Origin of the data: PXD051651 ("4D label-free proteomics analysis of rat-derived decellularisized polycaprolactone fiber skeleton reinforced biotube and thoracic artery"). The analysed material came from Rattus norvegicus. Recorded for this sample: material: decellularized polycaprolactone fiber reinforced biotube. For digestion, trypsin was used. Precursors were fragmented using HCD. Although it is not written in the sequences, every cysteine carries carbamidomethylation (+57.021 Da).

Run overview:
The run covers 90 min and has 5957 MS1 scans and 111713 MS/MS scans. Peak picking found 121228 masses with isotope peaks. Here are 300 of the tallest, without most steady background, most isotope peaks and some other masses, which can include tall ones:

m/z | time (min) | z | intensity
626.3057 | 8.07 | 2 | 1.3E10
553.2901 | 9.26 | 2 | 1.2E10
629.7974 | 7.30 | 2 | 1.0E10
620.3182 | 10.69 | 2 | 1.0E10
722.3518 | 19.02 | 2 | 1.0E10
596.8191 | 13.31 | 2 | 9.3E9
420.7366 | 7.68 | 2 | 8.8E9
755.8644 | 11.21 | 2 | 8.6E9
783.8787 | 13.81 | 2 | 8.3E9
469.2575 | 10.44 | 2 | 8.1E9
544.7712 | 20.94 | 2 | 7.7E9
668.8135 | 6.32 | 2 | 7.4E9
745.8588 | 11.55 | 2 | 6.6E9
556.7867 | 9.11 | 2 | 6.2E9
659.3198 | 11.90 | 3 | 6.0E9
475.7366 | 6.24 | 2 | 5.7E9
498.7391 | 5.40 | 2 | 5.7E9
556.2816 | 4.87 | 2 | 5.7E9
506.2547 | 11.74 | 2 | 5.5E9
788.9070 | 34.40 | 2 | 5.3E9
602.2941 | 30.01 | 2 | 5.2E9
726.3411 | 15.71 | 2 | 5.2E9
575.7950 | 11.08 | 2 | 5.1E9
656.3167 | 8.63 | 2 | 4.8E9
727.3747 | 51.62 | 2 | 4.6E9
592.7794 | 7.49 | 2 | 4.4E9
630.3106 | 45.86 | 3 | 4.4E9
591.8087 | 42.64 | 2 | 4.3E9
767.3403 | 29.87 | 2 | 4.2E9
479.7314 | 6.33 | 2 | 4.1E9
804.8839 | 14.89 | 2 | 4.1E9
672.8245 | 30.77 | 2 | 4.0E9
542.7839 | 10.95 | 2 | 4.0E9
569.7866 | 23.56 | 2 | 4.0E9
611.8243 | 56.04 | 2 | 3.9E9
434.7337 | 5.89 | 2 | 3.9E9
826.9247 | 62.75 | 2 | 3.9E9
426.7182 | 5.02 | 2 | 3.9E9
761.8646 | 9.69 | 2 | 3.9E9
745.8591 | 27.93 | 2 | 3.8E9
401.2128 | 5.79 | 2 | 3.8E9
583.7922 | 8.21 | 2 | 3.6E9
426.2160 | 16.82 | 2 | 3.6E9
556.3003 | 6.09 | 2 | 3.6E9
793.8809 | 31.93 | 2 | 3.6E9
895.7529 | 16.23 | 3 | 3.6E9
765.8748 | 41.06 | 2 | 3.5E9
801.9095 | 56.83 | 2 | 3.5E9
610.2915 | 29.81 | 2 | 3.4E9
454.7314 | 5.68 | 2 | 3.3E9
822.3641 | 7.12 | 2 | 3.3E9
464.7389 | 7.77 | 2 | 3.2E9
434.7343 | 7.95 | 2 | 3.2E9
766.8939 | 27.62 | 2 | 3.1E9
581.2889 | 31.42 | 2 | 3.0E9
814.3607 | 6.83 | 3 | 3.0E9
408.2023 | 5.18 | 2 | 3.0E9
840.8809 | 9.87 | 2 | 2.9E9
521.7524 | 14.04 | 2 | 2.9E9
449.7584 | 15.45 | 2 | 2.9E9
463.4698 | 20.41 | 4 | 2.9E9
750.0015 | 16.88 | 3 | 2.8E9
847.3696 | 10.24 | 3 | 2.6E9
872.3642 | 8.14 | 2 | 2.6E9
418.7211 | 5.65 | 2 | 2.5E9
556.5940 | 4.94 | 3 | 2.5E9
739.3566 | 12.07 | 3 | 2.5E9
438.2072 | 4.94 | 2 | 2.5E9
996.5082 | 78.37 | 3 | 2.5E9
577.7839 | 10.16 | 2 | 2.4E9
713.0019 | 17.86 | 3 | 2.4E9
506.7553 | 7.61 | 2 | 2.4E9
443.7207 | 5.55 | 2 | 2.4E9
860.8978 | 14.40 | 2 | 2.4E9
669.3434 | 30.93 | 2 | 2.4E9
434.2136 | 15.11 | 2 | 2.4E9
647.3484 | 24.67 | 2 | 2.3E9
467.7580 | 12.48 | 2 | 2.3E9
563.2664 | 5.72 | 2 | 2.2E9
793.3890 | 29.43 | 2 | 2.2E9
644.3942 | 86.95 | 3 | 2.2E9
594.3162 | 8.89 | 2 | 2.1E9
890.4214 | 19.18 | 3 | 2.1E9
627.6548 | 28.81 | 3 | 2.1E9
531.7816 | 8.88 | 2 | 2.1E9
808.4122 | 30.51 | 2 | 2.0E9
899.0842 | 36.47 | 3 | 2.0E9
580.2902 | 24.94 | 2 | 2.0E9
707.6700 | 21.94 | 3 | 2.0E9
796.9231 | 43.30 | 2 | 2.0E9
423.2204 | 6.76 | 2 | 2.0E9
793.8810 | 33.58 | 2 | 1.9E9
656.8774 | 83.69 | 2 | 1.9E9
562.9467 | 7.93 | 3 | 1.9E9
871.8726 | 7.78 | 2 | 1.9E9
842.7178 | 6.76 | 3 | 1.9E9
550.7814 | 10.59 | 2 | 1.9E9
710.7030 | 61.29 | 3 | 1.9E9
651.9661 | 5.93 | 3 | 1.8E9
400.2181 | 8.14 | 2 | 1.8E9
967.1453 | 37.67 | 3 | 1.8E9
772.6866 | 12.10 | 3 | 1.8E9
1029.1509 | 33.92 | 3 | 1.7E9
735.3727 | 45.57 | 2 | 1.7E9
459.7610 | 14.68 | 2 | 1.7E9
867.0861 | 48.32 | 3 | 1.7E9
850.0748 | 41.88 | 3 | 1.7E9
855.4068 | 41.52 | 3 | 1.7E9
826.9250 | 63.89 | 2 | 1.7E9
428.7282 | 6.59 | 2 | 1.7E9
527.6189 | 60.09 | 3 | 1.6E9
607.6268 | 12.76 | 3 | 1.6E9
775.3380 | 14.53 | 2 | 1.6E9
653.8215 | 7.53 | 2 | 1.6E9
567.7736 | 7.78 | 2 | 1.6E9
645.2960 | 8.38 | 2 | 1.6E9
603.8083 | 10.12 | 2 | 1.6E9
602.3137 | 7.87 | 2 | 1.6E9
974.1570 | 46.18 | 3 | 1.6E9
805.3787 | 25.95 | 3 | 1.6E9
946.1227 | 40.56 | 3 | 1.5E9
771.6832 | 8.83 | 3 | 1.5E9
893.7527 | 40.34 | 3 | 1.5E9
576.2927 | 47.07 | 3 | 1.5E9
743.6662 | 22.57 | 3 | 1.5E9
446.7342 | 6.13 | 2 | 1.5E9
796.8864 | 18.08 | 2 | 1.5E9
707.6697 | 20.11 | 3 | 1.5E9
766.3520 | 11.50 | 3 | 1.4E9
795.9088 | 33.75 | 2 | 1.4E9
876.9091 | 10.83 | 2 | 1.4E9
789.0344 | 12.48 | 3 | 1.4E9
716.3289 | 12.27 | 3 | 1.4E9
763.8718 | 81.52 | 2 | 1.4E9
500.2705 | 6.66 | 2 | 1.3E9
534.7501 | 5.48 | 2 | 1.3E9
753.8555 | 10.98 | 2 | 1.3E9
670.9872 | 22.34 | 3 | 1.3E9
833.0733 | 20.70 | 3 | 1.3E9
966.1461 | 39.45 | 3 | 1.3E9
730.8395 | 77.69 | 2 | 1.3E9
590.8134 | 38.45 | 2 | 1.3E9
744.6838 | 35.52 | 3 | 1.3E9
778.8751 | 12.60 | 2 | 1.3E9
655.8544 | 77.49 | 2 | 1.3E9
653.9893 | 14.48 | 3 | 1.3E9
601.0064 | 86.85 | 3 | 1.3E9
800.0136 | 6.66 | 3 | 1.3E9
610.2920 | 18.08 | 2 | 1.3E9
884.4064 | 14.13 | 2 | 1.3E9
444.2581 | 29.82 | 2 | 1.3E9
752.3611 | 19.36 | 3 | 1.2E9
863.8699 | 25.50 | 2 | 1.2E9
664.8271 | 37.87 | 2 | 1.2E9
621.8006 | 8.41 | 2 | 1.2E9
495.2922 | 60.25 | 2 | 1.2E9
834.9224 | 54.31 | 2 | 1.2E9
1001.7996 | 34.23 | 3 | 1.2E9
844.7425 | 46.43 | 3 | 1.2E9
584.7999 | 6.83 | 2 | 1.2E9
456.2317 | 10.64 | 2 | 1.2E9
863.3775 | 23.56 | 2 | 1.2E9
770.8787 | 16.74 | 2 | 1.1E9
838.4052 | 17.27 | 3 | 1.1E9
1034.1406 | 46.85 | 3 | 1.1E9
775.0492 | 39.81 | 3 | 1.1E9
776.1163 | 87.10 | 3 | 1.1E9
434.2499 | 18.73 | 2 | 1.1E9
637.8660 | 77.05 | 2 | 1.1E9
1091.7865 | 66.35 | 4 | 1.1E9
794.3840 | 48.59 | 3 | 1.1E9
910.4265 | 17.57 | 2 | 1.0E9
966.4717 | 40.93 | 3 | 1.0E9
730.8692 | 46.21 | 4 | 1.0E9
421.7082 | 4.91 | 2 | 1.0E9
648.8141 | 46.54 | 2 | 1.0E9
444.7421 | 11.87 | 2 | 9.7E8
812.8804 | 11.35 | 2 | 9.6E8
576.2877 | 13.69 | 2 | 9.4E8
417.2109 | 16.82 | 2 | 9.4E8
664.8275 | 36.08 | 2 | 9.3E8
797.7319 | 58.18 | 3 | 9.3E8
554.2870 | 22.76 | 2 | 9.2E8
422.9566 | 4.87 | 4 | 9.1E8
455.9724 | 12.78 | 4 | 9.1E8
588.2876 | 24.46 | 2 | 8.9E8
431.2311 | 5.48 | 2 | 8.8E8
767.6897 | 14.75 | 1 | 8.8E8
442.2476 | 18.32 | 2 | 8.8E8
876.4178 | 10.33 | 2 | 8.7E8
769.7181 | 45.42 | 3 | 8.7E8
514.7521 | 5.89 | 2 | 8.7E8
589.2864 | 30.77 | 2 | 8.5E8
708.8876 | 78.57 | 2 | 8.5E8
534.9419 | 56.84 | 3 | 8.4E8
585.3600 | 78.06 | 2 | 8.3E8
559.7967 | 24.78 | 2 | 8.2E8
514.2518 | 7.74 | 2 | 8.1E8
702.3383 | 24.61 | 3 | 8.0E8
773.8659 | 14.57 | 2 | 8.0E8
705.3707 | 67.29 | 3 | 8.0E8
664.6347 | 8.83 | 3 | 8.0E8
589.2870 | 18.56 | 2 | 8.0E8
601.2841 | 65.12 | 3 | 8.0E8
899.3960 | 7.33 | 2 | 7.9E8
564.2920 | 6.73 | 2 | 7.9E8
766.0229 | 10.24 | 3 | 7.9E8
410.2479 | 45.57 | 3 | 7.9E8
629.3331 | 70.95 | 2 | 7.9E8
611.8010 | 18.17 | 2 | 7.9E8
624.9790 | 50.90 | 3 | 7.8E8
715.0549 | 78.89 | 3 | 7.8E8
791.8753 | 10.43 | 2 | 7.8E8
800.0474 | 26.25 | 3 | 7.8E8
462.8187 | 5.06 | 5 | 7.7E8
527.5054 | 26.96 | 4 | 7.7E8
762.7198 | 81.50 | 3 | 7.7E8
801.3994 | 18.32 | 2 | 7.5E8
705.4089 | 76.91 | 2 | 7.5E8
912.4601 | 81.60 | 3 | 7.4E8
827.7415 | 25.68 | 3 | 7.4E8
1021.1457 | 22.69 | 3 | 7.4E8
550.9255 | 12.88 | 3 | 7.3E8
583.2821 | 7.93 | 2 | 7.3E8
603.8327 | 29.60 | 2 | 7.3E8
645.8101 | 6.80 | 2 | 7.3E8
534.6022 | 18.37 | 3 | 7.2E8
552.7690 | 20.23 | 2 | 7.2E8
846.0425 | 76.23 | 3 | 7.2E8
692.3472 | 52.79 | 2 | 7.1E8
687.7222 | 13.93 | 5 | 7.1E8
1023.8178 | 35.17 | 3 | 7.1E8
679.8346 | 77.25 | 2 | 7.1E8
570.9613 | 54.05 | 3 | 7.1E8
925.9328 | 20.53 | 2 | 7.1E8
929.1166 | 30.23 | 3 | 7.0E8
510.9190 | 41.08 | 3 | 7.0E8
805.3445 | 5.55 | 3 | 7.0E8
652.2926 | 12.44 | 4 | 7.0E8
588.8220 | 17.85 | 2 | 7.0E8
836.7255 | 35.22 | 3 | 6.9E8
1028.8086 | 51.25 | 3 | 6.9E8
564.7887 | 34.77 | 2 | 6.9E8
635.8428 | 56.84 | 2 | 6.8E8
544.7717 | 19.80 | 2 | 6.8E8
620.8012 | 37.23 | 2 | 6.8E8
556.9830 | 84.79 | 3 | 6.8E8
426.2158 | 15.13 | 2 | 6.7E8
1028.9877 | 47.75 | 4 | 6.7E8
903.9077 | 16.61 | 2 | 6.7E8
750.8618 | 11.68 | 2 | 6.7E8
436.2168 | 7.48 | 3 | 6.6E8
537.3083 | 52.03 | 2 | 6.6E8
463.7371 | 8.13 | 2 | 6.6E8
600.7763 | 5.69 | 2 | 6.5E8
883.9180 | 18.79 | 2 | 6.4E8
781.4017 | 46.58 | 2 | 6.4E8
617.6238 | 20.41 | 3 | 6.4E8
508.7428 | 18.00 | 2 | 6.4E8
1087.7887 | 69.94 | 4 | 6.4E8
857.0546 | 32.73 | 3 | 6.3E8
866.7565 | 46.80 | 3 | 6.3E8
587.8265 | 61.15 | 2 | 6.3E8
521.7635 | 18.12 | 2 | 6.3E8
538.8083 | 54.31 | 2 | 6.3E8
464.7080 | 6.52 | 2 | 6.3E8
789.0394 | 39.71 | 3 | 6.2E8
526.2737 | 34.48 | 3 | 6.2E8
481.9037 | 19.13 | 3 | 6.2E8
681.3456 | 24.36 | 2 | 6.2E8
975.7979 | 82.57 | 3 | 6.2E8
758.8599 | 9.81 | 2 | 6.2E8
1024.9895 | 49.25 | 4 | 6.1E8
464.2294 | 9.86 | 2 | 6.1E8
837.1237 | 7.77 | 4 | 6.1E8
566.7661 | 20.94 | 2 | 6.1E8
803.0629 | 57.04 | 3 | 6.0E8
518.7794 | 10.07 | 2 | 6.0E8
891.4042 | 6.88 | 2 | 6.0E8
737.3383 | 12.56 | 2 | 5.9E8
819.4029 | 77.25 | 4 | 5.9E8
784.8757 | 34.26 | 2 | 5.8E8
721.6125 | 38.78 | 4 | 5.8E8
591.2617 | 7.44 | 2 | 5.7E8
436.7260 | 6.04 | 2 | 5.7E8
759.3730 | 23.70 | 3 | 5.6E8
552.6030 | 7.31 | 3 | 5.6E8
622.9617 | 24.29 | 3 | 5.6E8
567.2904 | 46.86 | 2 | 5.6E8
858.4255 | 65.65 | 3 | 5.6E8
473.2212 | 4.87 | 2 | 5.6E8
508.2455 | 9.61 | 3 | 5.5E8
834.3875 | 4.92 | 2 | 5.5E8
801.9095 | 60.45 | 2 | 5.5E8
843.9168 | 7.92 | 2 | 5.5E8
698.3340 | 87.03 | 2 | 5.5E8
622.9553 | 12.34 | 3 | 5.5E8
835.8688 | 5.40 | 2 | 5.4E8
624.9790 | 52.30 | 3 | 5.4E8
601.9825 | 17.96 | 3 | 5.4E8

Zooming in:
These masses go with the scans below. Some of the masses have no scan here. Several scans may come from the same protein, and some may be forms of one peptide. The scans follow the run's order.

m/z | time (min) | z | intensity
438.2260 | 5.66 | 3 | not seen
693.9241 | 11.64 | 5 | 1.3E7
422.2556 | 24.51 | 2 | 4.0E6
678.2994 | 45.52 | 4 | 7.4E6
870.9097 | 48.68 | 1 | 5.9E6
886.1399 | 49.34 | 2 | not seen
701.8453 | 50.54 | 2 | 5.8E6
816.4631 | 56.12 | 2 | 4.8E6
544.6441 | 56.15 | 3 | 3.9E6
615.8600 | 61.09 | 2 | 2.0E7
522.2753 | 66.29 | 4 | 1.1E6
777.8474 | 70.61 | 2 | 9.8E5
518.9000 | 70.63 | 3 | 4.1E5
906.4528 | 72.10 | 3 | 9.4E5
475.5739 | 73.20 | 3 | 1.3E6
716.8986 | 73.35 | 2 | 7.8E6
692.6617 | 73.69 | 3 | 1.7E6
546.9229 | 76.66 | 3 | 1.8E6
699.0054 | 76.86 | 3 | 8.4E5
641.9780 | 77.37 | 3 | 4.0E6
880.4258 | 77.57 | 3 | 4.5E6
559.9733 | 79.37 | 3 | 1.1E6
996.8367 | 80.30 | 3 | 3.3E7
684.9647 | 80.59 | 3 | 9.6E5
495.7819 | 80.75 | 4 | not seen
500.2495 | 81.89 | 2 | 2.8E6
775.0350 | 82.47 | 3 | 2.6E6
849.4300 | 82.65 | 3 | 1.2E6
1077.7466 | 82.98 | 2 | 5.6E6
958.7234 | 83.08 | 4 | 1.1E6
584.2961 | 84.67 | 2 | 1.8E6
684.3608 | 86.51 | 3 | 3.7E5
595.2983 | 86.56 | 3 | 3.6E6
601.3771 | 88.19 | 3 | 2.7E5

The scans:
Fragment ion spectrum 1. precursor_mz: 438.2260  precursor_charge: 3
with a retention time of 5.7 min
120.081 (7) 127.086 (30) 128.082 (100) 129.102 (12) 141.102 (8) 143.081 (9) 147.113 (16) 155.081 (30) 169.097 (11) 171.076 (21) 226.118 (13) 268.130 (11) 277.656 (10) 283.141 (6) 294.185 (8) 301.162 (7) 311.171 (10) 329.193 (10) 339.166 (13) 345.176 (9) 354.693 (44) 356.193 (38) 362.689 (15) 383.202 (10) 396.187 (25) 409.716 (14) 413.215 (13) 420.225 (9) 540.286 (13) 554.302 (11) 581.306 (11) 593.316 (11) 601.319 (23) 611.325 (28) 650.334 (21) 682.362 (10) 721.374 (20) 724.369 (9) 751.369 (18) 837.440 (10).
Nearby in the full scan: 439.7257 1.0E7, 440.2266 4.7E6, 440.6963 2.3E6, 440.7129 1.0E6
Peptide: AAAAAGTPPGALGCK (probable, 90%)
Annotated peaks: {"b5": 356.193, "y1": 147.113, "b6": 413.215, "y1-18": 129.102, "b2": 143.081}

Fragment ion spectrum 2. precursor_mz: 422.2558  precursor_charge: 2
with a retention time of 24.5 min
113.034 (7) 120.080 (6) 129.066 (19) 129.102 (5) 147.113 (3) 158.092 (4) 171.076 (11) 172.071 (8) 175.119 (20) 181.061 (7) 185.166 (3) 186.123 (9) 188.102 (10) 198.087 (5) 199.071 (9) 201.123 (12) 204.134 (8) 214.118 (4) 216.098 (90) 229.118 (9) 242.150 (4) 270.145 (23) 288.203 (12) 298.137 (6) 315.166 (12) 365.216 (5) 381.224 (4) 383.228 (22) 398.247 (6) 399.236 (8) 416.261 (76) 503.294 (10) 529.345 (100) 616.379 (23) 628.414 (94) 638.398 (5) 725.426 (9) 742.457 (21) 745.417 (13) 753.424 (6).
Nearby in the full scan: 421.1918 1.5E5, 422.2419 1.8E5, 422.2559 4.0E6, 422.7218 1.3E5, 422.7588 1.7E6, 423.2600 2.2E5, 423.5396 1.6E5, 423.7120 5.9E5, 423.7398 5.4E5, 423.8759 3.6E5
Peptide: TNVIQLR (probable, 95%)
Annotated peaks: {"y4": 529.345, "y5": 628.414, "b2": 216.098, "y3": 416.261, "y6": 742.457, "y1": 175.119, "b3": 315.166, "y2": 288.203, "a2": 188.102, "y6-17": 725.426, "b2-17": 199.071, "internal NV-28": 186.123, "y3-17": 399.236, "y3-18": 398.247, "b3-17": 298.137, "b2-18": 198.087, "internal IQ": 242.150, "y1-17": 158.092, "internal NV": 214.118}

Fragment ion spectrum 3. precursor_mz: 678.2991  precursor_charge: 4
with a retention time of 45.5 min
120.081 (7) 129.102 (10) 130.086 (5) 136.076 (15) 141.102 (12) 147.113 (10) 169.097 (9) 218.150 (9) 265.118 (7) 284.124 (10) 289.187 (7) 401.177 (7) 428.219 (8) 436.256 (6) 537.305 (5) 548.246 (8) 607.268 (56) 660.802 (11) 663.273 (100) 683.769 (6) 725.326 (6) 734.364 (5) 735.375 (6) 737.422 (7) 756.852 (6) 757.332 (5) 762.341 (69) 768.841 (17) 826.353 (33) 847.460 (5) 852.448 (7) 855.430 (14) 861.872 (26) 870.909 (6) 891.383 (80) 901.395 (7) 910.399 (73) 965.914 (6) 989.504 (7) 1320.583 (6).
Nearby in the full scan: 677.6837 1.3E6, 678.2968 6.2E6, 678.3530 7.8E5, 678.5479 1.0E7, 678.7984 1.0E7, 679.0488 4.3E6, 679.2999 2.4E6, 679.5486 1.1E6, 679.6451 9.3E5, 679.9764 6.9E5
Peptide: REDFDVEPADSEGNCHDSLTFAAK (secure, 99%)
Annotated peaks: {"b5": 663.273, "b7": 891.383, "y17(2+)": 910.399, "b6": 762.341, "y17(3+)": 607.268, "y15(2+)": 826.353, "y16(2+)": 861.872, "y14(2+)": 768.841, "internal PA-28": 141.102, "y12(2+)": 660.802, "y1-18": 129.102, "y1": 147.113, "internal PAD": 284.124, "internal PA": 169.097, "y2": 218.150, "b4": 548.246, "y8": 852.448, "y17-18(2+)": 901.395, "y3": 289.187, "F immonium": 120.081, "b3": 401.177, "y7": 737.422, "y9": 989.504, "y18-18(2+)": 965.914, "y4": 436.256, "y13(2+)": 725.326, "y5": 537.305, "y1-17": 130.086}

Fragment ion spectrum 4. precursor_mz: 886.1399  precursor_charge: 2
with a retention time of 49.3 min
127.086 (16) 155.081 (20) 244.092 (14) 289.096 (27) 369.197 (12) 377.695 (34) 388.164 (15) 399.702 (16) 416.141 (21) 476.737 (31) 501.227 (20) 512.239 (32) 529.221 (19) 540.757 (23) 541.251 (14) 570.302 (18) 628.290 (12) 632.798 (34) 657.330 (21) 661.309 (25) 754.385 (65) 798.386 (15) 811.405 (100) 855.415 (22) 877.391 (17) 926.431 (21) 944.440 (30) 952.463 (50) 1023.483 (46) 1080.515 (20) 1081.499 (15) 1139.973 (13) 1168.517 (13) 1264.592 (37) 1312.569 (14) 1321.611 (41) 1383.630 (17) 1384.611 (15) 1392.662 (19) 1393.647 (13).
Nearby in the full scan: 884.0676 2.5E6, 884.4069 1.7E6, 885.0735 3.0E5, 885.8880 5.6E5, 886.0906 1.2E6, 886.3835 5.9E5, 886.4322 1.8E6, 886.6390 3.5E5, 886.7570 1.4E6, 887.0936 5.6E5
Peptide: unassigned

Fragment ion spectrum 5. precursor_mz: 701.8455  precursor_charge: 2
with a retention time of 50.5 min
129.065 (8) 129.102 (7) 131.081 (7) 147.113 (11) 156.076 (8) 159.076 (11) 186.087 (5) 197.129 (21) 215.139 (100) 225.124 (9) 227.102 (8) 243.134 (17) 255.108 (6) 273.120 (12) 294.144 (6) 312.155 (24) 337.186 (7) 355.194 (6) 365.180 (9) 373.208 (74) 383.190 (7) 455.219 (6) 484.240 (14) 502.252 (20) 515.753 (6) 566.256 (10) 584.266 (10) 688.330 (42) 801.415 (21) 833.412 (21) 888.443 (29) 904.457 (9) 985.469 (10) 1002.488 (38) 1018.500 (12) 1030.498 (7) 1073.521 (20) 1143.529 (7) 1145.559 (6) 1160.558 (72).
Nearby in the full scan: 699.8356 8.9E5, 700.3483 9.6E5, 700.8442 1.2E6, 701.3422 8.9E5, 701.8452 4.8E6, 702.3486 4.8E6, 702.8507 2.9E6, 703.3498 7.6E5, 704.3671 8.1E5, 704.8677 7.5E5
Peptide: EISANSIWEPEK (secure, 99%)
Annotated peaks: {"a2": 215.139, "y3": 373.208, "y10": 1160.558, "y5": 688.330, "y8": 1002.488, "y7": 888.443, "b3-18": 312.155, "y6": 801.415, "y4": 502.252, "y9": 1073.521, "b2": 243.134, "y4-18": 484.240, "internal SAN": 273.120, "y1": 147.113, "internal SA": 159.076, "b6-18": 584.266, "y8-17": 985.469, "b2-18": 225.124, "internal EP": 227.102, "y10-17": 1143.529, "internal SA-28": 131.081, "y1-18": 129.102, "b4-18": 383.190, "internal SAN-18": 255.108, "y3-18": 355.194, "internal AN": 186.087}

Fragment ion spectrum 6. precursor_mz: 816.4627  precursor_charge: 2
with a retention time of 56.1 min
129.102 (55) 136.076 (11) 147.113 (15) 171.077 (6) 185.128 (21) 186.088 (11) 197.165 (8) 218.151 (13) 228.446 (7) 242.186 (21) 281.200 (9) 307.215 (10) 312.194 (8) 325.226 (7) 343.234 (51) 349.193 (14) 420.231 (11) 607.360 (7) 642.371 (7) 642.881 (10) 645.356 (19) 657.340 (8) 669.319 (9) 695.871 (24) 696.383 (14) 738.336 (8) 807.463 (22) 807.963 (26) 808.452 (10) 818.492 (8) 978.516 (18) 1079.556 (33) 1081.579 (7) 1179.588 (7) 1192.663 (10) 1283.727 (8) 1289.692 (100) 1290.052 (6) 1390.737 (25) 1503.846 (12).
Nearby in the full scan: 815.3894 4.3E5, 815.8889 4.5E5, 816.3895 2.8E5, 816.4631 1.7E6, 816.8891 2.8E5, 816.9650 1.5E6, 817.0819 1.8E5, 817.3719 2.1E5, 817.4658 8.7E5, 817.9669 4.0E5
Peptide: KLTPITYPQGLAMAK (secure, 99%)
Annotated peaks: {"y12": 1289.692, "y1-18": 129.102, "b3": 343.234, "y10": 1079.556, "prec-17(2+)": 807.963, "y13": 1390.737, "y13(2+)": 695.871, "prec-18(2+)": 807.463, "b2": 242.186, "internal LA": 185.128, "y12(2+)": 645.356, "y9": 978.516, "y1": 147.113, "y3": 349.193, "y2": 218.151, "y14": 1503.846, "internal QG": 186.088, "Y immonium": 136.076, "y4": 420.231, "y11": 1192.663, "internal LTP": 312.194, "b12": 1283.727, "b3-18": 325.226, "b12(2+)": 642.371}

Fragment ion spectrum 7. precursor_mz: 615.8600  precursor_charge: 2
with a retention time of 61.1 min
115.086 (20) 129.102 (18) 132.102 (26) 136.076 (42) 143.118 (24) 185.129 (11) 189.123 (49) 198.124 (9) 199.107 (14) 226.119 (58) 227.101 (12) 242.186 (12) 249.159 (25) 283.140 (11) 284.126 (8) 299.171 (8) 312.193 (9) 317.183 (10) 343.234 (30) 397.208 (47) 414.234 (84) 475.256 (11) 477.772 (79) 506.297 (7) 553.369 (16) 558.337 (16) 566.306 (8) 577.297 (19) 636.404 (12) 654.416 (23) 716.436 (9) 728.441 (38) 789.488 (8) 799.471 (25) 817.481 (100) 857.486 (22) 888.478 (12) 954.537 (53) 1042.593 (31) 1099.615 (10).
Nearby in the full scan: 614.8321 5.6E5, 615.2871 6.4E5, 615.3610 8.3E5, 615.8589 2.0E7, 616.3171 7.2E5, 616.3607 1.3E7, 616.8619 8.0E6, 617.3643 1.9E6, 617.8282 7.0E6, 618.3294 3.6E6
Against scan 6, the neutral mass is about 401.21 Da lighter. Shared peaks include scan 6's b2 and b3. Moved by the same mass: that scan's y9 to 577.297 (y5 here), y12 to 888.478 (y8 here).
Peptide: KLTPITYPQGL (secure, 99%)
Annotated peaks: {"b7": 817.481, "y4": 414.234, "internal PQ": 226.119, "y2": 189.123, "y4-17": 397.208, "Y immonium": 136.076, "b9": 1042.593, "b3": 343.234, "y1": 132.102, "b7-18": 799.471, "b6": 654.416, "y5": 577.297, "b5": 553.369, "internal TP": 199.107, "y8": 888.478, "b6-18": 636.404, "b2": 242.186, "internal PITY": 475.256, "internal PQG": 283.140, "y3": 317.183, "b10": 1099.615, "internal LTP": 312.193, "internal PQ-28": 198.124, "y3-18": 299.171, "a7": 789.488}

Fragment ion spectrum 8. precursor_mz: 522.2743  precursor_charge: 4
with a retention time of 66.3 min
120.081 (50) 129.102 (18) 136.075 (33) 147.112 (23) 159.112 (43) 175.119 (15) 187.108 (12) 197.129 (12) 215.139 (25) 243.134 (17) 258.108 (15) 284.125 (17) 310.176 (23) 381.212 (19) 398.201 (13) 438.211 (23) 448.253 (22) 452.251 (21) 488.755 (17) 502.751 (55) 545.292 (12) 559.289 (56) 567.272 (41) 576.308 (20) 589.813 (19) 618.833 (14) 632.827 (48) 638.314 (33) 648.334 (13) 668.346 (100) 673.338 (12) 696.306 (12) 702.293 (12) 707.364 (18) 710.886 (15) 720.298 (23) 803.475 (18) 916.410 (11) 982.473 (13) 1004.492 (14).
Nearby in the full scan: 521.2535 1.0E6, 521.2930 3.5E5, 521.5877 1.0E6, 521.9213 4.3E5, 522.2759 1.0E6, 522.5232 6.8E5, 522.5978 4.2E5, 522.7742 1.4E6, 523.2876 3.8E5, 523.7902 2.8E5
Peptide: ELYE[-18.0106]RPPHLFAIADAAYK (favoured, 75%); or E[-18.0106]LYERPPHLFAIADAAYK (outside chance, 5%)
Annotated peaks, assuming the first: {"b11(2+)": 668.346, "b9(2+)": 559.289, "b8(2+)": 502.751, "F immonium": 120.081, "b10(2+)": 632.827, "y5": 567.272, "y6": 638.314, "Y immonium": 136.075, "a2": 215.139, "y1": 147.112, "y2": 310.176, "y4": 452.251, "y3": 381.212, "y1-18": 129.102, "b2": 243.134, "internal ADA": 258.108, "b8": 1004.492}

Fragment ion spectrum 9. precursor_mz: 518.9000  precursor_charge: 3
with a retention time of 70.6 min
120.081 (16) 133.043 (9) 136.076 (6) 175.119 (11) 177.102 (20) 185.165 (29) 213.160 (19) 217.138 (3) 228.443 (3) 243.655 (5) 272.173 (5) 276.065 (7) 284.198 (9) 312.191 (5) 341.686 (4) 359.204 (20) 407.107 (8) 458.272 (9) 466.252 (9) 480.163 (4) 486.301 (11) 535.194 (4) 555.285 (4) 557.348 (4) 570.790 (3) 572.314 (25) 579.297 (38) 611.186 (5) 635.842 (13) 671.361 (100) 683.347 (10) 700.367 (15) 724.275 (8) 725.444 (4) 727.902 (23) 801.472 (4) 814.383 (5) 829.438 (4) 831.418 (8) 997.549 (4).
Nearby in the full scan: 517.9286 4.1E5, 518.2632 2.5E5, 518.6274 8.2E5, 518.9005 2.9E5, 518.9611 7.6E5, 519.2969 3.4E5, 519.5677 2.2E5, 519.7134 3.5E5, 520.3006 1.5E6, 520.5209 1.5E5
Peptide: GFCDMLMQNVSPR (secure, 99%)
Annotated peaks: {"y5": 572.314, "a2": 177.102, "y3": 359.204, "F immonium": 120.081, "y6": 700.367, "y1": 175.119, "y6-17": 683.347, "y4": 458.272, "C(cam) immonium": 133.043, "y7": 831.418, "b6": 724.275, "internal CDM": 407.107, "y2": 272.173, "y7-17": 814.383, "b5": 611.186, "y6-18(2+)": 341.686, "y5-17": 555.285, "b4": 480.163}

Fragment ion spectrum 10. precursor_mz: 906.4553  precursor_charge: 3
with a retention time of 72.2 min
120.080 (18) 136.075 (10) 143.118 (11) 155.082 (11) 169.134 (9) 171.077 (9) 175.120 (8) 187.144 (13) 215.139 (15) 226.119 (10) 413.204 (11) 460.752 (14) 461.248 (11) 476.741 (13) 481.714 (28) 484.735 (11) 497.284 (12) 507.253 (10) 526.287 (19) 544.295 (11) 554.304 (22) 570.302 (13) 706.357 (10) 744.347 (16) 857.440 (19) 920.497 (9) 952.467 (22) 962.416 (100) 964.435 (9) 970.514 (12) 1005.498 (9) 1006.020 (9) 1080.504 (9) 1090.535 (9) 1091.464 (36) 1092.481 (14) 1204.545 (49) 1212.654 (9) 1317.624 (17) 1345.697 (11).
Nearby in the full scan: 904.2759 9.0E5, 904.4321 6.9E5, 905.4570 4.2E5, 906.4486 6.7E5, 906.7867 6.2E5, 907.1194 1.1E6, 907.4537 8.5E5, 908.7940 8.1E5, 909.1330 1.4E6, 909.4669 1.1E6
Peptide: TLESLPTTTSQQLILEPDQDSTGSR (probable, 90%)
Annotated peaks: {"y9": 962.416, "y11": 1204.545, "y10": 1091.464, "y9(2+)": 481.714, "b5-18": 526.287, "y12": 1317.624, "b2": 215.139, "a2": 187.144, "b5": 544.295, "b4-18": 413.204, "y5": 507.253, "y1": 175.120}

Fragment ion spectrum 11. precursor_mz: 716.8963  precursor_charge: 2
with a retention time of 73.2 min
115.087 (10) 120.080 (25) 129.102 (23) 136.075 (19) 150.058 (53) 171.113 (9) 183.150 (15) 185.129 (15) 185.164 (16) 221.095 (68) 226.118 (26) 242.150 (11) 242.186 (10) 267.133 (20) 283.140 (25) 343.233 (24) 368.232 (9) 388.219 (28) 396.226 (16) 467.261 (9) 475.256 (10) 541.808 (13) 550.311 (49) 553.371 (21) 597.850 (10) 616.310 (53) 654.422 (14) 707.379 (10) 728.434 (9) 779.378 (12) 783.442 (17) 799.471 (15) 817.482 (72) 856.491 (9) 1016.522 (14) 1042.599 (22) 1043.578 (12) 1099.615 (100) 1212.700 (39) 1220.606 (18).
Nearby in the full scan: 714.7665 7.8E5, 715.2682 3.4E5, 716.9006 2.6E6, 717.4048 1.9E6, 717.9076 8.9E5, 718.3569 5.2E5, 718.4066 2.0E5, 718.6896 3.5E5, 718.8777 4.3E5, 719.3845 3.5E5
Against scan 6, the neutral mass is about 199.13 Da lighter. Recurring here: scan 6's b2 and b3. Shifted by that mass: that scan's y3 to 150.058 (y1 here), y4 to 221.095 (y2 here), y9 to 779.378 (y7 here).
Peptide: KLTPITYPQGLAM (secure, 99%)
Annotated peaks: {"b10": 1099.615, "b7": 817.482, "y2": 221.095, "y6": 616.310, "y1": 150.058, "b10(2+)": 550.311, "b11": 1212.700, "internal PQ": 226.118, "internal PQG": 283.140, "b3": 343.233, "b9": 1042.599, "b5": 553.371, "Y immonium": 136.075, "internal PQGL": 396.226, "internal LA": 185.129, "b7-18": 799.471, "b6": 654.422, "y7": 779.378, "internal GLA": 242.150, "b11-18(2+)": 597.850, "internal PITY": 475.256, "b2": 242.186, "internal PQGLA": 467.261, "internal GL": 171.113}

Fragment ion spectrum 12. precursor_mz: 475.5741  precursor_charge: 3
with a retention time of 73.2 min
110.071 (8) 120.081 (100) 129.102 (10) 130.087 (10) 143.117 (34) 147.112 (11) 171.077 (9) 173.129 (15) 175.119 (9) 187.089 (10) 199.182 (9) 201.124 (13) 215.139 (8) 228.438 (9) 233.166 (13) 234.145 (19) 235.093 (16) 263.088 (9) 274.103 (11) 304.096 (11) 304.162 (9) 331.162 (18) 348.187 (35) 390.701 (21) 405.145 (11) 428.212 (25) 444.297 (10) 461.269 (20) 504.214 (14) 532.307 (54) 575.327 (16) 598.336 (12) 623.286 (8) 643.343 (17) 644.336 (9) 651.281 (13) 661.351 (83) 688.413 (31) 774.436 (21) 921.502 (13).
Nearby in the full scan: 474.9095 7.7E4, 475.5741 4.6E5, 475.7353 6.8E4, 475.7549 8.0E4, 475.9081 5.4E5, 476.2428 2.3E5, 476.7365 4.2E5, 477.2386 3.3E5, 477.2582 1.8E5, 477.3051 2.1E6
Peptide: VTDGMFLEALNSK (secure, 99%)
Annotated peaks: {"F immonium": 120.081, "y6": 661.351, "y5": 532.307, "y3": 348.187, "internal EALN": 428.212, "y7": 774.436, "y4": 461.269, "y2": 234.145, "y3-17": 331.162, "y6-18": 643.343, "a2": 173.129, "b5": 504.214, "y8": 921.502, "b2": 201.124, "b6": 651.281, "y1": 147.112, "internal TDG": 274.103, "internal TDGM": 405.145, "internal DGM": 304.096, "y1-18": 129.102, "y1-17": 130.087, "a6": 623.286}

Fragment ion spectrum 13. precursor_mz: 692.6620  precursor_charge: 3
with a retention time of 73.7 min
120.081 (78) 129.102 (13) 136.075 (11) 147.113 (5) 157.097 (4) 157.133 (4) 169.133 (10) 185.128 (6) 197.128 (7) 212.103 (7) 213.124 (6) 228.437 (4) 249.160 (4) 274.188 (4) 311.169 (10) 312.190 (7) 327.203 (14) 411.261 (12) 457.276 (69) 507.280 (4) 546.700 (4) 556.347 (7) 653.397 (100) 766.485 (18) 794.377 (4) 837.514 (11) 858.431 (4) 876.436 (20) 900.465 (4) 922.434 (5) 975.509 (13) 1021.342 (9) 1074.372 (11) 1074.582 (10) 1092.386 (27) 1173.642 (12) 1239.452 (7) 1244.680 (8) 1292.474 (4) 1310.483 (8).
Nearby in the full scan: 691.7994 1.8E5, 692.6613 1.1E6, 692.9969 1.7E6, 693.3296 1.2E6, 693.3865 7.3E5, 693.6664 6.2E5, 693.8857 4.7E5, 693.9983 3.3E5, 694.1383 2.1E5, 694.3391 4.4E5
Peptide: GVDSCEGDSGGAFALPVPNVK (probable, 90%)
Annotated peaks: {"y6": 653.397, "F immonium": 120.081, "y4": 457.276, "b12": 1092.386, "y7": 766.485, "y6(2+)": 327.203, "a2": 129.102, "y8": 837.514, "b12-18": 1074.372, "internal VPN": 311.169, "internal PV-28": 169.133, "b11": 1021.342, "b14": 1310.483, "internal PN": 212.103, "internal PV": 197.128, "b13": 1239.452, "y5": 556.347, "internal AL": 185.128, "y1": 147.113, "b2": 157.097, "b14-18": 1292.474, "internal AL-28": 157.133}

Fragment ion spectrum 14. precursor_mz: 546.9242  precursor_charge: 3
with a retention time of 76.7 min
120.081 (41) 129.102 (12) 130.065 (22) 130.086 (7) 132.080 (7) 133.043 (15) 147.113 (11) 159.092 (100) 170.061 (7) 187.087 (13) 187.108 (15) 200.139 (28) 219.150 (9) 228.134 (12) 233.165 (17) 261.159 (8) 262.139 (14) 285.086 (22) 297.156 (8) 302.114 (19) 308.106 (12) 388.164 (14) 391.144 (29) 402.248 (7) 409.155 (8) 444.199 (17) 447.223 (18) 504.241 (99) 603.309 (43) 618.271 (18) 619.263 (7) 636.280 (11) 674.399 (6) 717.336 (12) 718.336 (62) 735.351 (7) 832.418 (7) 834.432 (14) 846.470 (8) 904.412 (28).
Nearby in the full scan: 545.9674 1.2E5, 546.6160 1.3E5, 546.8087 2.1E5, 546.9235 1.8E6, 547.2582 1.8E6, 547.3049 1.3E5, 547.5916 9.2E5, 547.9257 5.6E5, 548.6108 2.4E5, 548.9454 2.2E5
Peptide: NICFTVWDVGGQDK (secure, 99%)
Annotated peaks: {"W immonium": 159.092, "y5": 504.241, "y7": 718.336, "y6": 603.309, "F immonium": 120.081, "internal CFT-18": 391.144, "a2": 200.139, "y8": 904.412, "internal WD": 302.114, "y4": 447.223, "b5-18": 618.271, "y8-17(2+)": 444.199, "C(cam) immonium": 133.043, "y2": 262.139, "b3": 388.164, "y3-17(2+)": 187.087, "y1-18": 129.102, "internal CF": 308.106, "b6-18": 717.336, "b2": 228.134, "b5": 636.280, "y1": 147.113, "internal CFT": 409.155, "y1-17": 130.086, "b6": 735.351}

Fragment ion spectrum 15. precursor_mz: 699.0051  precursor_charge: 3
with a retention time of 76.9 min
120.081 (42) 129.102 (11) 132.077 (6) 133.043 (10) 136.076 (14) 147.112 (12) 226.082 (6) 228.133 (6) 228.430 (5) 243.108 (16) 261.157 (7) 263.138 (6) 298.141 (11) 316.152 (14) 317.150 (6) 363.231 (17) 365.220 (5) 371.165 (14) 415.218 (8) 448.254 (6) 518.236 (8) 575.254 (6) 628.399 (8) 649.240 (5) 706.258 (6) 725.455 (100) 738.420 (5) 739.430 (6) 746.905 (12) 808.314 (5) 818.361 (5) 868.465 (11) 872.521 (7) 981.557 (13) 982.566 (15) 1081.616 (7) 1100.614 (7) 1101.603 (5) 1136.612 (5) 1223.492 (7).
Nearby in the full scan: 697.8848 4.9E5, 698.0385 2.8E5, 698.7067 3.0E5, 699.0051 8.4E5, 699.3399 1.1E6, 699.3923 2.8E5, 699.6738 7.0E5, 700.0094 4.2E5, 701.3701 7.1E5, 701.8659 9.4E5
Peptide: NQQFGPYCGNGFPGPLTIK (secure, 99%)
Annotated peaks: {"y7": 725.455, "F immonium": 120.081, "y7(2+)": 363.231, "b2": 243.108, "Y immonium": 136.076, "b3": 371.165, "y1": 147.112, "y1-18": 129.102, "C(cam) immonium": 133.043, "b4": 518.236, "y6": 628.399, "b11": 1223.492, "y11": 1100.614, "y8": 872.521, "b5": 575.254, "b2-17": 226.082, "internal PGPL": 365.220, "internal PYCGNG": 649.240}

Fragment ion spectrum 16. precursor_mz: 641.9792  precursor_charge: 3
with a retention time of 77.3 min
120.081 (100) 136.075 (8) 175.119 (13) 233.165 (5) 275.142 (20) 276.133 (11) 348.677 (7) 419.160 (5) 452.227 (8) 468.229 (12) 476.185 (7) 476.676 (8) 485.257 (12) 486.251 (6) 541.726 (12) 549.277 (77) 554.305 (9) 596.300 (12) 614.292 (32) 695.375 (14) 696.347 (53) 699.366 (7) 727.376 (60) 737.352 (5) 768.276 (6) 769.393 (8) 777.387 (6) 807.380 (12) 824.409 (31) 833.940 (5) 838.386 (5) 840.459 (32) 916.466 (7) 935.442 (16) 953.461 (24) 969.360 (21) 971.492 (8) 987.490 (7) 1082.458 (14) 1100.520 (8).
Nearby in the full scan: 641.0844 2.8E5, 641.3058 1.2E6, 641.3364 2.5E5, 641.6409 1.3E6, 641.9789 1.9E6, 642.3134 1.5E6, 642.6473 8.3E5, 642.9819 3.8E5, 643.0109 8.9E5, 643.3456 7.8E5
Peptide: SPNSPIVEEFQFPYNR (secure, 99%)
Annotated peaks: {"F immonium": 120.081, "y4": 549.277, "y5": 696.347, "b8": 824.409, "b9": 953.461, "y4(2+)": 275.142, "b9-18": 935.442, "b7": 695.375, "y1": 175.119, "b6": 596.300, "b8-17": 807.380, "internal FQ": 276.133, "Y immonium": 136.075, "b10": 1100.520, "y7": 971.492, "y3": 452.227, "y5(2+)": 348.677}

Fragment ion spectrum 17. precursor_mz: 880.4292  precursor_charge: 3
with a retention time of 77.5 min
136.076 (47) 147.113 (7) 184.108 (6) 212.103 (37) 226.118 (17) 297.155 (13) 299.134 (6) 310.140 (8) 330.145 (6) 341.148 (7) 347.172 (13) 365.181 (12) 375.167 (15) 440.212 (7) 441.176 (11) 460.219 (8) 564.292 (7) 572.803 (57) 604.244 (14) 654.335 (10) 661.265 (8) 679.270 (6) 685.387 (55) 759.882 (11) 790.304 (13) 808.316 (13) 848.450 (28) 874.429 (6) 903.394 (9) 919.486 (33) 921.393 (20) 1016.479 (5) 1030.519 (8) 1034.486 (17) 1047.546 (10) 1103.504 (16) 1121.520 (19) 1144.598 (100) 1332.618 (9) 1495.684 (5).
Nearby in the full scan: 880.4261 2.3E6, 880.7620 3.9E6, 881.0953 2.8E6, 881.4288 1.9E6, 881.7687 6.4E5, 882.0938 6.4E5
Peptide: EPTMYGEILSPNYPQAYPNEVVK (secure, 99%)
Annotated peaks: {"y10": 1144.598, "y10(2+)": 572.803, "y6": 685.387, "Y immonium": 136.076, "internal PN": 212.103, "y8": 919.486, "y7": 848.450, "b8": 921.393, "b10": 1121.520, "b9": 1034.486, "internal PQ": 226.118, "b10-18": 1103.504, "internal PNY": 375.167, "b5-18": 604.244, "b7": 808.316, "internal PQA": 297.155, "b7-18": 790.304, "b4-18": 441.176, "y13(2+)": 759.882, "y9": 1047.546, "y11(2+)": 654.335, "b12": 1332.618, "b8-18": 903.394, "internal YPQA": 460.219, "b6-18": 661.265, "b3-18": 310.140, "y9-17": 1030.519, "y1": 147.113, "y10-17(2+)": 564.292, "internal PNEV": 440.212, "internal PNE": 341.148, "b6": 679.270, "prec-18(3+)": 874.429, "internal PTM": 330.145, "internal SPN": 299.134, "internal PN-28": 184.108, "b9-18": 1016.479, "b13": 1495.684}

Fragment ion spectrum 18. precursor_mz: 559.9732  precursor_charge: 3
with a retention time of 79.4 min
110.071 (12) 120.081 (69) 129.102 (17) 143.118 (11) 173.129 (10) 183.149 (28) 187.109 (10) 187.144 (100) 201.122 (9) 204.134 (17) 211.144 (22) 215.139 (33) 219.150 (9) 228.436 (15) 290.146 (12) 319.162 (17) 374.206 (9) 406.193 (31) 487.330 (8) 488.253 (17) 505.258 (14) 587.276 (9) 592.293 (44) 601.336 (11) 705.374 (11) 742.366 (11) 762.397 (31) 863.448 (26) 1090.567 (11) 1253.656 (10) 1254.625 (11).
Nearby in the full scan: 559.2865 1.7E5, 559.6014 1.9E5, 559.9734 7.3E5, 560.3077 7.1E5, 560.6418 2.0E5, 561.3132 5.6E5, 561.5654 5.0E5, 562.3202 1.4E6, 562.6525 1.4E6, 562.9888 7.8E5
Peptide: TIPLYNLTGLSVSN[+0.9840]GK (secure, 99%)
Annotated peaks: {"a2": 187.144, "y6": 592.293, "b2": 215.139, "y4": 406.193, "y8": 762.397, "internal IP-28": 183.149, "y9": 863.448, "internal IP": 211.144, "internal PLYN": 488.253, "y3": 319.162, "y2": 204.134, "y1-18": 129.102, "y5": 505.258, "y7": 705.374, "internal PLYNL": 601.336, "y11": 1090.567, "y2-17": 187.109, "internal LS-28": 173.129, "internal PLY": 374.206, "internal LS": 201.122}

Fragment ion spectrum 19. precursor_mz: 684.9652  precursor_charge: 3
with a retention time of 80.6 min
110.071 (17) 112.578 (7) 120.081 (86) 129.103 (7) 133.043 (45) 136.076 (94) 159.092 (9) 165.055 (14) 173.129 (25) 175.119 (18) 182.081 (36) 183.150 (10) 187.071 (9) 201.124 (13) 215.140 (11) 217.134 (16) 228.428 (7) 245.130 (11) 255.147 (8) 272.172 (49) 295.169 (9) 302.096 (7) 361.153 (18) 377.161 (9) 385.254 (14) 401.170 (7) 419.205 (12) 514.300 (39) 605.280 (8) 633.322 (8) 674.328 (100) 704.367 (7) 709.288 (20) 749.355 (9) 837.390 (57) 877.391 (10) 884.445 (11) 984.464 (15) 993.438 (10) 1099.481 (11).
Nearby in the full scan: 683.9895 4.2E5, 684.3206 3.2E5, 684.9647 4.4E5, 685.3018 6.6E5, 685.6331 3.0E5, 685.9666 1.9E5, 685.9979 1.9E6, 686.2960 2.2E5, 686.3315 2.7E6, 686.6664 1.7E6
Peptide: SLCPFYGEDFYCEIPR (secure, 99%)
Annotated peaks: {"y5": 674.328, "Y immonium": 136.076, "F immonium": 120.081, "y6": 837.390, "y2": 272.172, "C(cam) immonium": 133.043, "y4": 514.300, "a2": 173.129, "internal PFYGED": 709.288, "y1": 175.119, "b3": 361.153, "internal PF-28": 217.134, "y7": 984.464, "y3": 385.254, "b2": 201.124, "y6(2+)": 419.205, "y8": 1099.481, "internal PF": 245.130, "internal GE": 187.071, "y2-17": 255.147, "b5": 605.280, "internal GED": 302.096}

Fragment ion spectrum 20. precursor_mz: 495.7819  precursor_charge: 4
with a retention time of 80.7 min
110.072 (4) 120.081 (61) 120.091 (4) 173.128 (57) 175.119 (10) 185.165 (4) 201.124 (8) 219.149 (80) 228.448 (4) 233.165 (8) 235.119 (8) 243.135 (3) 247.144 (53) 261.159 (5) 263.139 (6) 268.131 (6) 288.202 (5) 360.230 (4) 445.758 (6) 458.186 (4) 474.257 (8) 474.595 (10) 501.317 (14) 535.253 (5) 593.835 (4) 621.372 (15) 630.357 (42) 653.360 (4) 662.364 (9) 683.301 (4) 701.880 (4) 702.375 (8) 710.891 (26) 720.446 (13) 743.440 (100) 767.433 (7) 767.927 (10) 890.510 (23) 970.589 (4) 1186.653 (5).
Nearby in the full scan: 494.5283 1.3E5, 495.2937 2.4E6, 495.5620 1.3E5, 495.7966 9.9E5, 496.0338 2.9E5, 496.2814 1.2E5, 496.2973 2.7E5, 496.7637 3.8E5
Peptide: SLFVLPHTDHLVGYIIR (secure, 99%)
Annotated peaks: {"F immonium": 120.081, "a2": 173.128, "y12(2+)": 710.891, "y15(2+)": 890.510, "y5": 621.372, "y6": 720.446, "y12(3+)+i": 474.595, "y1": 175.119, "y11(2+)": 662.364, "internal LF-28": 233.165, "y12(3+)": 474.257, "internal PH": 235.119, "b2": 201.124, "y12-17(2+)": 702.375, "y13(2+)": 767.433, "y15(4+)": 445.758, "y10": 1186.653, "internal LF": 261.159, "y2": 288.202, "H immonium": 110.072, "y12-18(2+)": 701.880, "y8": 970.589, "y10(2+)": 593.835, "y11-18(2+)": 653.360}
Another precursor seems to contribute: VFLENVIR [z=2] - b2 247.144, b3 360.230, y4 501.317, y5 630.357, y6 743.440

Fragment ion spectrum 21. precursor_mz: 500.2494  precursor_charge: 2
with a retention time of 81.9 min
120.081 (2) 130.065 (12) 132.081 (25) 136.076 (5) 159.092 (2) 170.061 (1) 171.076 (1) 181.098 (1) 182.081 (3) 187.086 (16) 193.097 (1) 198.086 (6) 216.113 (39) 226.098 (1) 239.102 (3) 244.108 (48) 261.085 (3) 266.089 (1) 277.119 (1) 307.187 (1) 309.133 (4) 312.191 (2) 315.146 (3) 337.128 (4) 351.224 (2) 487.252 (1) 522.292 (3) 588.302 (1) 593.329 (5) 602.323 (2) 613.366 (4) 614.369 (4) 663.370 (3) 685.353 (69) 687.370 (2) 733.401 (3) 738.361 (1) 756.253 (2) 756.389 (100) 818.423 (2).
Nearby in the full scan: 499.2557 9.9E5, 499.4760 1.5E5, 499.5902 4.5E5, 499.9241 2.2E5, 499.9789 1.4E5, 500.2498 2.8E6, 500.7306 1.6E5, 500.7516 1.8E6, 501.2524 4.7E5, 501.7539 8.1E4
Peptide: not identified

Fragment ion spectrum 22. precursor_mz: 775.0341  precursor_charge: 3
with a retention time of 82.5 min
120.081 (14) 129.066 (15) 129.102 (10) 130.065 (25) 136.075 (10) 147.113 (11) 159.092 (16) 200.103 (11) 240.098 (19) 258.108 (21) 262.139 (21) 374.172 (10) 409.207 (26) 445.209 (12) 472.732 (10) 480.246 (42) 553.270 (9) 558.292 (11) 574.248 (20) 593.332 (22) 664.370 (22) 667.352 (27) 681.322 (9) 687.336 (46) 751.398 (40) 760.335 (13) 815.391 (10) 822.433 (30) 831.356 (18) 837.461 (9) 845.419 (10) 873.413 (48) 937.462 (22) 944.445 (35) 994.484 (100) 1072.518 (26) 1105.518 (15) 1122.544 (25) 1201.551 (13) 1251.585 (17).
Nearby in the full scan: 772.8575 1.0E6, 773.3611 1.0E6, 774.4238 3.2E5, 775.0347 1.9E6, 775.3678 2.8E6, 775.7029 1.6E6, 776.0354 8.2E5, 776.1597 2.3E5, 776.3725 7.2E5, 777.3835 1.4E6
Peptide: LPEFAEWAQEQGDASAIAFDK (secure, 98%)
Annotated peaks: {"y10": 994.484, "b7": 873.413, "b6": 687.336, "y4": 480.246, "y7": 751.398, "b8": 944.445, "y8": 822.433, "y3": 409.207, "b9": 1072.518, "y11": 1122.544, "y5": 593.332, "y9": 937.462, "y6": 664.370, "y2": 262.139, "internal QE": 258.108, "internal PEFAE": 574.248, "internal QE-18": 240.098, "y12": 1251.585, "W immonium": 159.092, "F immonium": 120.081, "b10": 1201.551, "internal PEFAEW": 760.335, "internal PEFA": 445.209, "b5": 558.292, "internal AQ": 200.103, "y1": 147.113, "internal PEF": 374.172, "a7": 845.419, "y1-18": 129.102, "y13-18(2+)": 681.322}

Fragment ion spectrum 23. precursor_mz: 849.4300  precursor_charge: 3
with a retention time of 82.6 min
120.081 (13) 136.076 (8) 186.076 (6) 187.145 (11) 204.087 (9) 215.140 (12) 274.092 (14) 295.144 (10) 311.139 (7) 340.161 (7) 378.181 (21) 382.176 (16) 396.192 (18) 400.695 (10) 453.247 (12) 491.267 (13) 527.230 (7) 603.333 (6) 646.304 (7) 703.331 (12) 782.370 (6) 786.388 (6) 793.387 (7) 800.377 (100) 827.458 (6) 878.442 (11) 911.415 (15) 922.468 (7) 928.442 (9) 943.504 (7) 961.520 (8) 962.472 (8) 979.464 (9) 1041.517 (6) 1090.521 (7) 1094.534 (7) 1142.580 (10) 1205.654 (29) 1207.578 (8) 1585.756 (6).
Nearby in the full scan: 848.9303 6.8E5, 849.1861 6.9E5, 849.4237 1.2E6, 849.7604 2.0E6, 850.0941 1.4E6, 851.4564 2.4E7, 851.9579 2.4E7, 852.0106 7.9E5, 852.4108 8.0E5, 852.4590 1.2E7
Peptide: FFTIPQNLPCSVTLQPGPEDTGK (probable, 90%)
Annotated peaks: {"y8": 800.377, "b3-18": 378.181, "b3": 396.192, "y9-17": 911.415, "F immonium": 120.081, "b4-18": 491.267, "internal TI": 215.140, "y7": 703.331, "internal IPQN": 453.247, "internal TI-28": 187.145, "y11": 1142.580, "y8(2+)": 400.695, "b2": 295.144, "y9": 928.442, "b8": 961.520, "y18-17(2+)": 962.472, "internal PQN": 340.161, "y6": 646.304, "y15(2+)": 793.387, "b8-18": 943.504, "y10": 1041.517, "y15": 1585.756, "y8-18": 782.370}

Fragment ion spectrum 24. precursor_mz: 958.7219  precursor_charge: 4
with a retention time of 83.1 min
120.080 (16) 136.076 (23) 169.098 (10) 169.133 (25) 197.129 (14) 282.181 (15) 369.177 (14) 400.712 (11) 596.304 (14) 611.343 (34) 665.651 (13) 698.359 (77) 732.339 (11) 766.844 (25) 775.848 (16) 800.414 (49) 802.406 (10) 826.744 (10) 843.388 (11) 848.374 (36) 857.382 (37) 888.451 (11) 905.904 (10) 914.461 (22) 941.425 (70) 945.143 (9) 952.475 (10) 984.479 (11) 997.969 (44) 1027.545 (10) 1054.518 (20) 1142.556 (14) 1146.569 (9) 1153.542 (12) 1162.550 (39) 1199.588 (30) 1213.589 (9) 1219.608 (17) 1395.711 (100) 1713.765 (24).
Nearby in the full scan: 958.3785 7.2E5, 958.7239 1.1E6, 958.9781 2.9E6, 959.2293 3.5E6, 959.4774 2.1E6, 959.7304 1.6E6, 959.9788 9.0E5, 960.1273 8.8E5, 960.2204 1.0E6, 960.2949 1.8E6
Peptide: THVTLHGAELCDESYPALLTDIPVGDLNPGEQLEK (probable, 90%)
Annotated peaks: {"y13": 1395.711, "y13(2+)": 698.359, "b17(2+)": 941.425, "y7": 800.414, "b18(2+)": 997.969, "b21(2+)": 1162.550, "b15(2+)": 857.382, "b15-18(2+)": 848.374, "internal PALLTD": 611.343, "y11": 1199.588, "internal PV-28": 169.133, "b14-18(2+)": 766.844, "b15": 1713.765, "Y immonium": 136.076, "y8": 914.461, "b19(2+)": 1054.518, "b11": 1219.608, "b14(2+)": 775.848, "internal PAL": 282.181, "internal PV": 197.129, "internal PVGDLN": 596.304, "internal PVGD": 369.177, "y10": 1142.556, "b18(3+)": 665.651, "b21-18(2+)": 1153.542, "y7(2+)": 400.712, "b13(2+)": 732.339, "y9": 1027.545, "internal PA": 169.098, "b16(2+)": 905.904}

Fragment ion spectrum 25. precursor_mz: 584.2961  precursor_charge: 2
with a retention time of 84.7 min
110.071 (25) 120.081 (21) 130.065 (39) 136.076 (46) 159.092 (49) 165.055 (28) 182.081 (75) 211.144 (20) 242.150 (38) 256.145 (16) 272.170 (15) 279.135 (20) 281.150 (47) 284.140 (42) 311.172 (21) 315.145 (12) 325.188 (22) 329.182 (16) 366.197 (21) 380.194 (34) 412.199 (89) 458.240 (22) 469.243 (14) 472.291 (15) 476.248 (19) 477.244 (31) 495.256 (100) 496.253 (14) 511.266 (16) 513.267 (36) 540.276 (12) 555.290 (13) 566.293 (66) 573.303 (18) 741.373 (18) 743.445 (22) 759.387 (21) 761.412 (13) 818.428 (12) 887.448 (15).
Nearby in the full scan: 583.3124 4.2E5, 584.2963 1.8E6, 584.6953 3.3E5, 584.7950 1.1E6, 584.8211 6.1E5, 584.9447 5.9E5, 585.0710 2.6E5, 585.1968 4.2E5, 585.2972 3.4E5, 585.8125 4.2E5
Peptide: IQSFPWQVY (secure, 99%)
Annotated peaks: {"internal PWQ": 412.199, "y1": 182.081, "W immonium": 159.092, "y2": 281.150, "Y immonium": 136.076, "b2": 242.150, "b4-18": 458.240, "F immonium": 120.081, "b6": 759.387, "b3-18": 311.172, "b4": 476.248, "b5": 573.303, "b6-18": 741.373, "internal PWQV": 511.266, "b3": 329.182, "b7": 887.448, "b5-18": 555.290}

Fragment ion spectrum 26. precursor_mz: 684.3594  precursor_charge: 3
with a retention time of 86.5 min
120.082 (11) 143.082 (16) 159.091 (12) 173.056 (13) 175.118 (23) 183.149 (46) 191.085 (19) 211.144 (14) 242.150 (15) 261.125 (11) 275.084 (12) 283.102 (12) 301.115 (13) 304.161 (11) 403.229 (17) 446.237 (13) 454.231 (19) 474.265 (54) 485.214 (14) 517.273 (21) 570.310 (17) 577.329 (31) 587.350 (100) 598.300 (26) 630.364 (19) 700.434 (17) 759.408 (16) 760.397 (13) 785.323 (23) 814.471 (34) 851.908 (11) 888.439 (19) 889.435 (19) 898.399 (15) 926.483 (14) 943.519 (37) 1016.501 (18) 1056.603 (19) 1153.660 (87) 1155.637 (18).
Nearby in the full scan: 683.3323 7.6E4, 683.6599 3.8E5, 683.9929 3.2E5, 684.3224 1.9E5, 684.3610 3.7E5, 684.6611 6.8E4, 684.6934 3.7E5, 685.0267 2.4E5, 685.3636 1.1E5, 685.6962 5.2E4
Peptide: GDQPLCNIPIENILAVER (secure, 99%)
Annotated peaks: {"y5": 587.350, "y10": 1153.660, "y4": 474.265, "internal PL-28": 183.149, "y8": 943.519, "y7": 814.471, "y10(2+)": 577.329, "internal PLCNI": 598.300, "y1": 175.118, "b7": 785.323, "internal DQPL": 454.231, "y9": 1056.603, "y6": 700.434, "y3": 403.229, "b8": 898.399, "y8-17": 926.483, "internal PLCN": 485.214, "internal PL": 211.144, "b3": 301.115, "b2": 173.056, "b3-18": 283.102, "y2": 304.161}

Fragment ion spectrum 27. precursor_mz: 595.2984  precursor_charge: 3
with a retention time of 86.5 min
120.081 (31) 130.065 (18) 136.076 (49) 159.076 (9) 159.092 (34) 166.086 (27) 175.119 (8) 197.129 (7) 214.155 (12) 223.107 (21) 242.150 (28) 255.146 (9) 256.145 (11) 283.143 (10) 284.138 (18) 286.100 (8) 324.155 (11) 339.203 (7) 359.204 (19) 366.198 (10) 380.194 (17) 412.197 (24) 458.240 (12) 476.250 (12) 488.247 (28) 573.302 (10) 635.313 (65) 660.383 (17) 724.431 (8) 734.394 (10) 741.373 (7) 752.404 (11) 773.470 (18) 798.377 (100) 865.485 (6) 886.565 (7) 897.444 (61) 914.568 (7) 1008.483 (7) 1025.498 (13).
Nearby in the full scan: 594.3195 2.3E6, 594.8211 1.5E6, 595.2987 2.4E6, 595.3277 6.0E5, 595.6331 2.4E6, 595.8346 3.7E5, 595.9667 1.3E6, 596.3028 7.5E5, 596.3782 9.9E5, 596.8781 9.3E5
Compared with scan 25, the neutral mass is about 616.30 Da heavier. Recurring here: that scan's b2, b4 and b5. Shifted by that mass: scan 25's y1 to 798.377 (y6 here), y2 to 897.444 (y7 here).
Peptide: IQSFPWQVYFESPR (secure, 99%)
Annotated peaks: {"y6": 798.377, "y5": 635.313, "y7": 897.444, "Y immonium": 136.076, "W immonium": 159.092, "F immonium": 120.081, "y4": 488.247, "b2": 242.150, "internal PWQ": 412.197, "y3": 359.204, "internal PW": 284.138, "y8": 1025.498, "b4": 476.250, "b4-18": 458.240, "a2": 214.155, "internal PW-28": 256.145, "b5": 573.302, "y2-17": 255.146, "y1": 175.119, "b6-18": 741.373, "y8-17": 1008.483}

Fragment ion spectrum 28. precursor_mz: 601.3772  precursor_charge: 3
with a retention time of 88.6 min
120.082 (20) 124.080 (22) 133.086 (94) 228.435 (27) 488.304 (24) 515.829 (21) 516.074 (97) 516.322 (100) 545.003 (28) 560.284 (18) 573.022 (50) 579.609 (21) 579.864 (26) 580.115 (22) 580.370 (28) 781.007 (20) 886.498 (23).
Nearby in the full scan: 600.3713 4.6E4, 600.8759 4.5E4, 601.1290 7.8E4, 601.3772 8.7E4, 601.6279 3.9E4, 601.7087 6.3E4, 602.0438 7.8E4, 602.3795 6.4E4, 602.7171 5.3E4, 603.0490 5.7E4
Peptide: no peptide assigned

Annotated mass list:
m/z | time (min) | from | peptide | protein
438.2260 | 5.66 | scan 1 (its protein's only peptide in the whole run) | AAAAAGTPPGALGCK | Gpr27 (rests on one peptide)
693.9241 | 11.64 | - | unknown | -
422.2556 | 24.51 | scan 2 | TNVIQLR | C1s
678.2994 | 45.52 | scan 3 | REDFDVEPADSEGNCHDSLTFAAK | C1s
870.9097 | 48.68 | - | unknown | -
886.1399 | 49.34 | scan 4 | unknown | -
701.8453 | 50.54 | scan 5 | EISANSIWEPEK | C1s
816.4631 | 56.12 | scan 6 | KLTPITYPQGLAMAK | Rac1
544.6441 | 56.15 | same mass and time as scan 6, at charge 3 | KLTPITYPQGLAMAK | Rac1
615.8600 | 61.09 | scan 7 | KLTPITYPQGL | Rac1
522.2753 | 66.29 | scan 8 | ELYE[-18.0106]RPPHLFAIADAAYK (site uncertain) | Myo1d
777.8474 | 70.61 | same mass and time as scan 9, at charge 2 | GFCDMLMQNVSPR | RT1-DMa
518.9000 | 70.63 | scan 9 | GFCDMLMQNVSPR | RT1-DMa
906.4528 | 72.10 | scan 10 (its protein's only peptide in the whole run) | TLESLPTTTSQQLILEPDQDSTGSR | Slc31a2 (rests on one peptide)
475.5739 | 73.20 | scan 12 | VTDGMFLEALNSK | Myo1d
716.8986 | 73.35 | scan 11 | KLTPITYPQGLAM | Rac1
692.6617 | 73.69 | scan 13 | GVDSCEGDSGGAFALPVPNVK | C1s
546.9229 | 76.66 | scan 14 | NICFTVWDVGGQDK | Arf4 (or a close relative)
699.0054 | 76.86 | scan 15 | NQQFGPYCGNGFPGPLTIK | C1s
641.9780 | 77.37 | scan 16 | SPNSPIVEEFQFPYNR | a variant or close relative of C1s
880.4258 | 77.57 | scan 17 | EPTMYGEILSPNYPQAYPNEVVK | C1s
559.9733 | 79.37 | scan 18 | TIPLYNLTGLSVSN[+0.9840]GK | Myo1d
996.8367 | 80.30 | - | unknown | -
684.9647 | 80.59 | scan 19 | SLCPFYGEDFYCEIPR | Rasa3
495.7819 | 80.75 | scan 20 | SLFVLPHTDHLVGYIIR | Trappc11
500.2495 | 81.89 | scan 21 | unknown | -
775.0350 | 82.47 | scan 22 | LPEFAEWAQEQGDASAIAFDK | RT1-DMa
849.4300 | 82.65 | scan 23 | FFTIPQNLPCSVTLQPGPEDTGK | Arrb2
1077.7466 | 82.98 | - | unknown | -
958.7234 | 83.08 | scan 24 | THVTLHGAELCDESYPALLTDIPVGDLNPGEQLEK | Trappc11
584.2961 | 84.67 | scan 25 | IQSFPWQVY | C1s
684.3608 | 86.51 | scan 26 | GDQPLCNIPIENILAVER | Rasa3
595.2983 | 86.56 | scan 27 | IQSFPWQVYFESPR | C1s
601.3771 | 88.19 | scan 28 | unknown | -

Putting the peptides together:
- Scans 2, 3, 5, 13, 15, 16, 17, 25 and 27: 9 peptides of Complement C1s subcomponent (C1s, Q6P6T1) or of its close relatives.
- Scans 6, 7 and 11: 3 peptides of Ras-related C3 botulinum toxin substrate 1 (Rac1, Q6RUV5). These scans cover residues 133-147 of its 192 residues.
- Scans 8, 12 and 18: 3 peptides of Unconventional myosin-Id (Myo1d, Q63357). These scans cover residues 70-87, 466-478 and 898-913 of its 1006 residues.
- Scans 9 and 22: 2 peptides of RT1 class II, locus DMa (RT1-DMa, M0RCN9). These scans cover residues 128-161 of its 307 residues.
- Scans 19 and 26: 2 peptides of Ras GTPase-activating protein 3 (Rasa3, Q9QYJ2). These scans cover residues 56-71 and 617-634 of its 834 residues.
- Scans 20 and 24: 2 peptides of Trafficking protein particle complex subunit 11 (Trappc11, D3ZHI8). These scans cover residues 171-187 and 805-839 of its 1193 residues.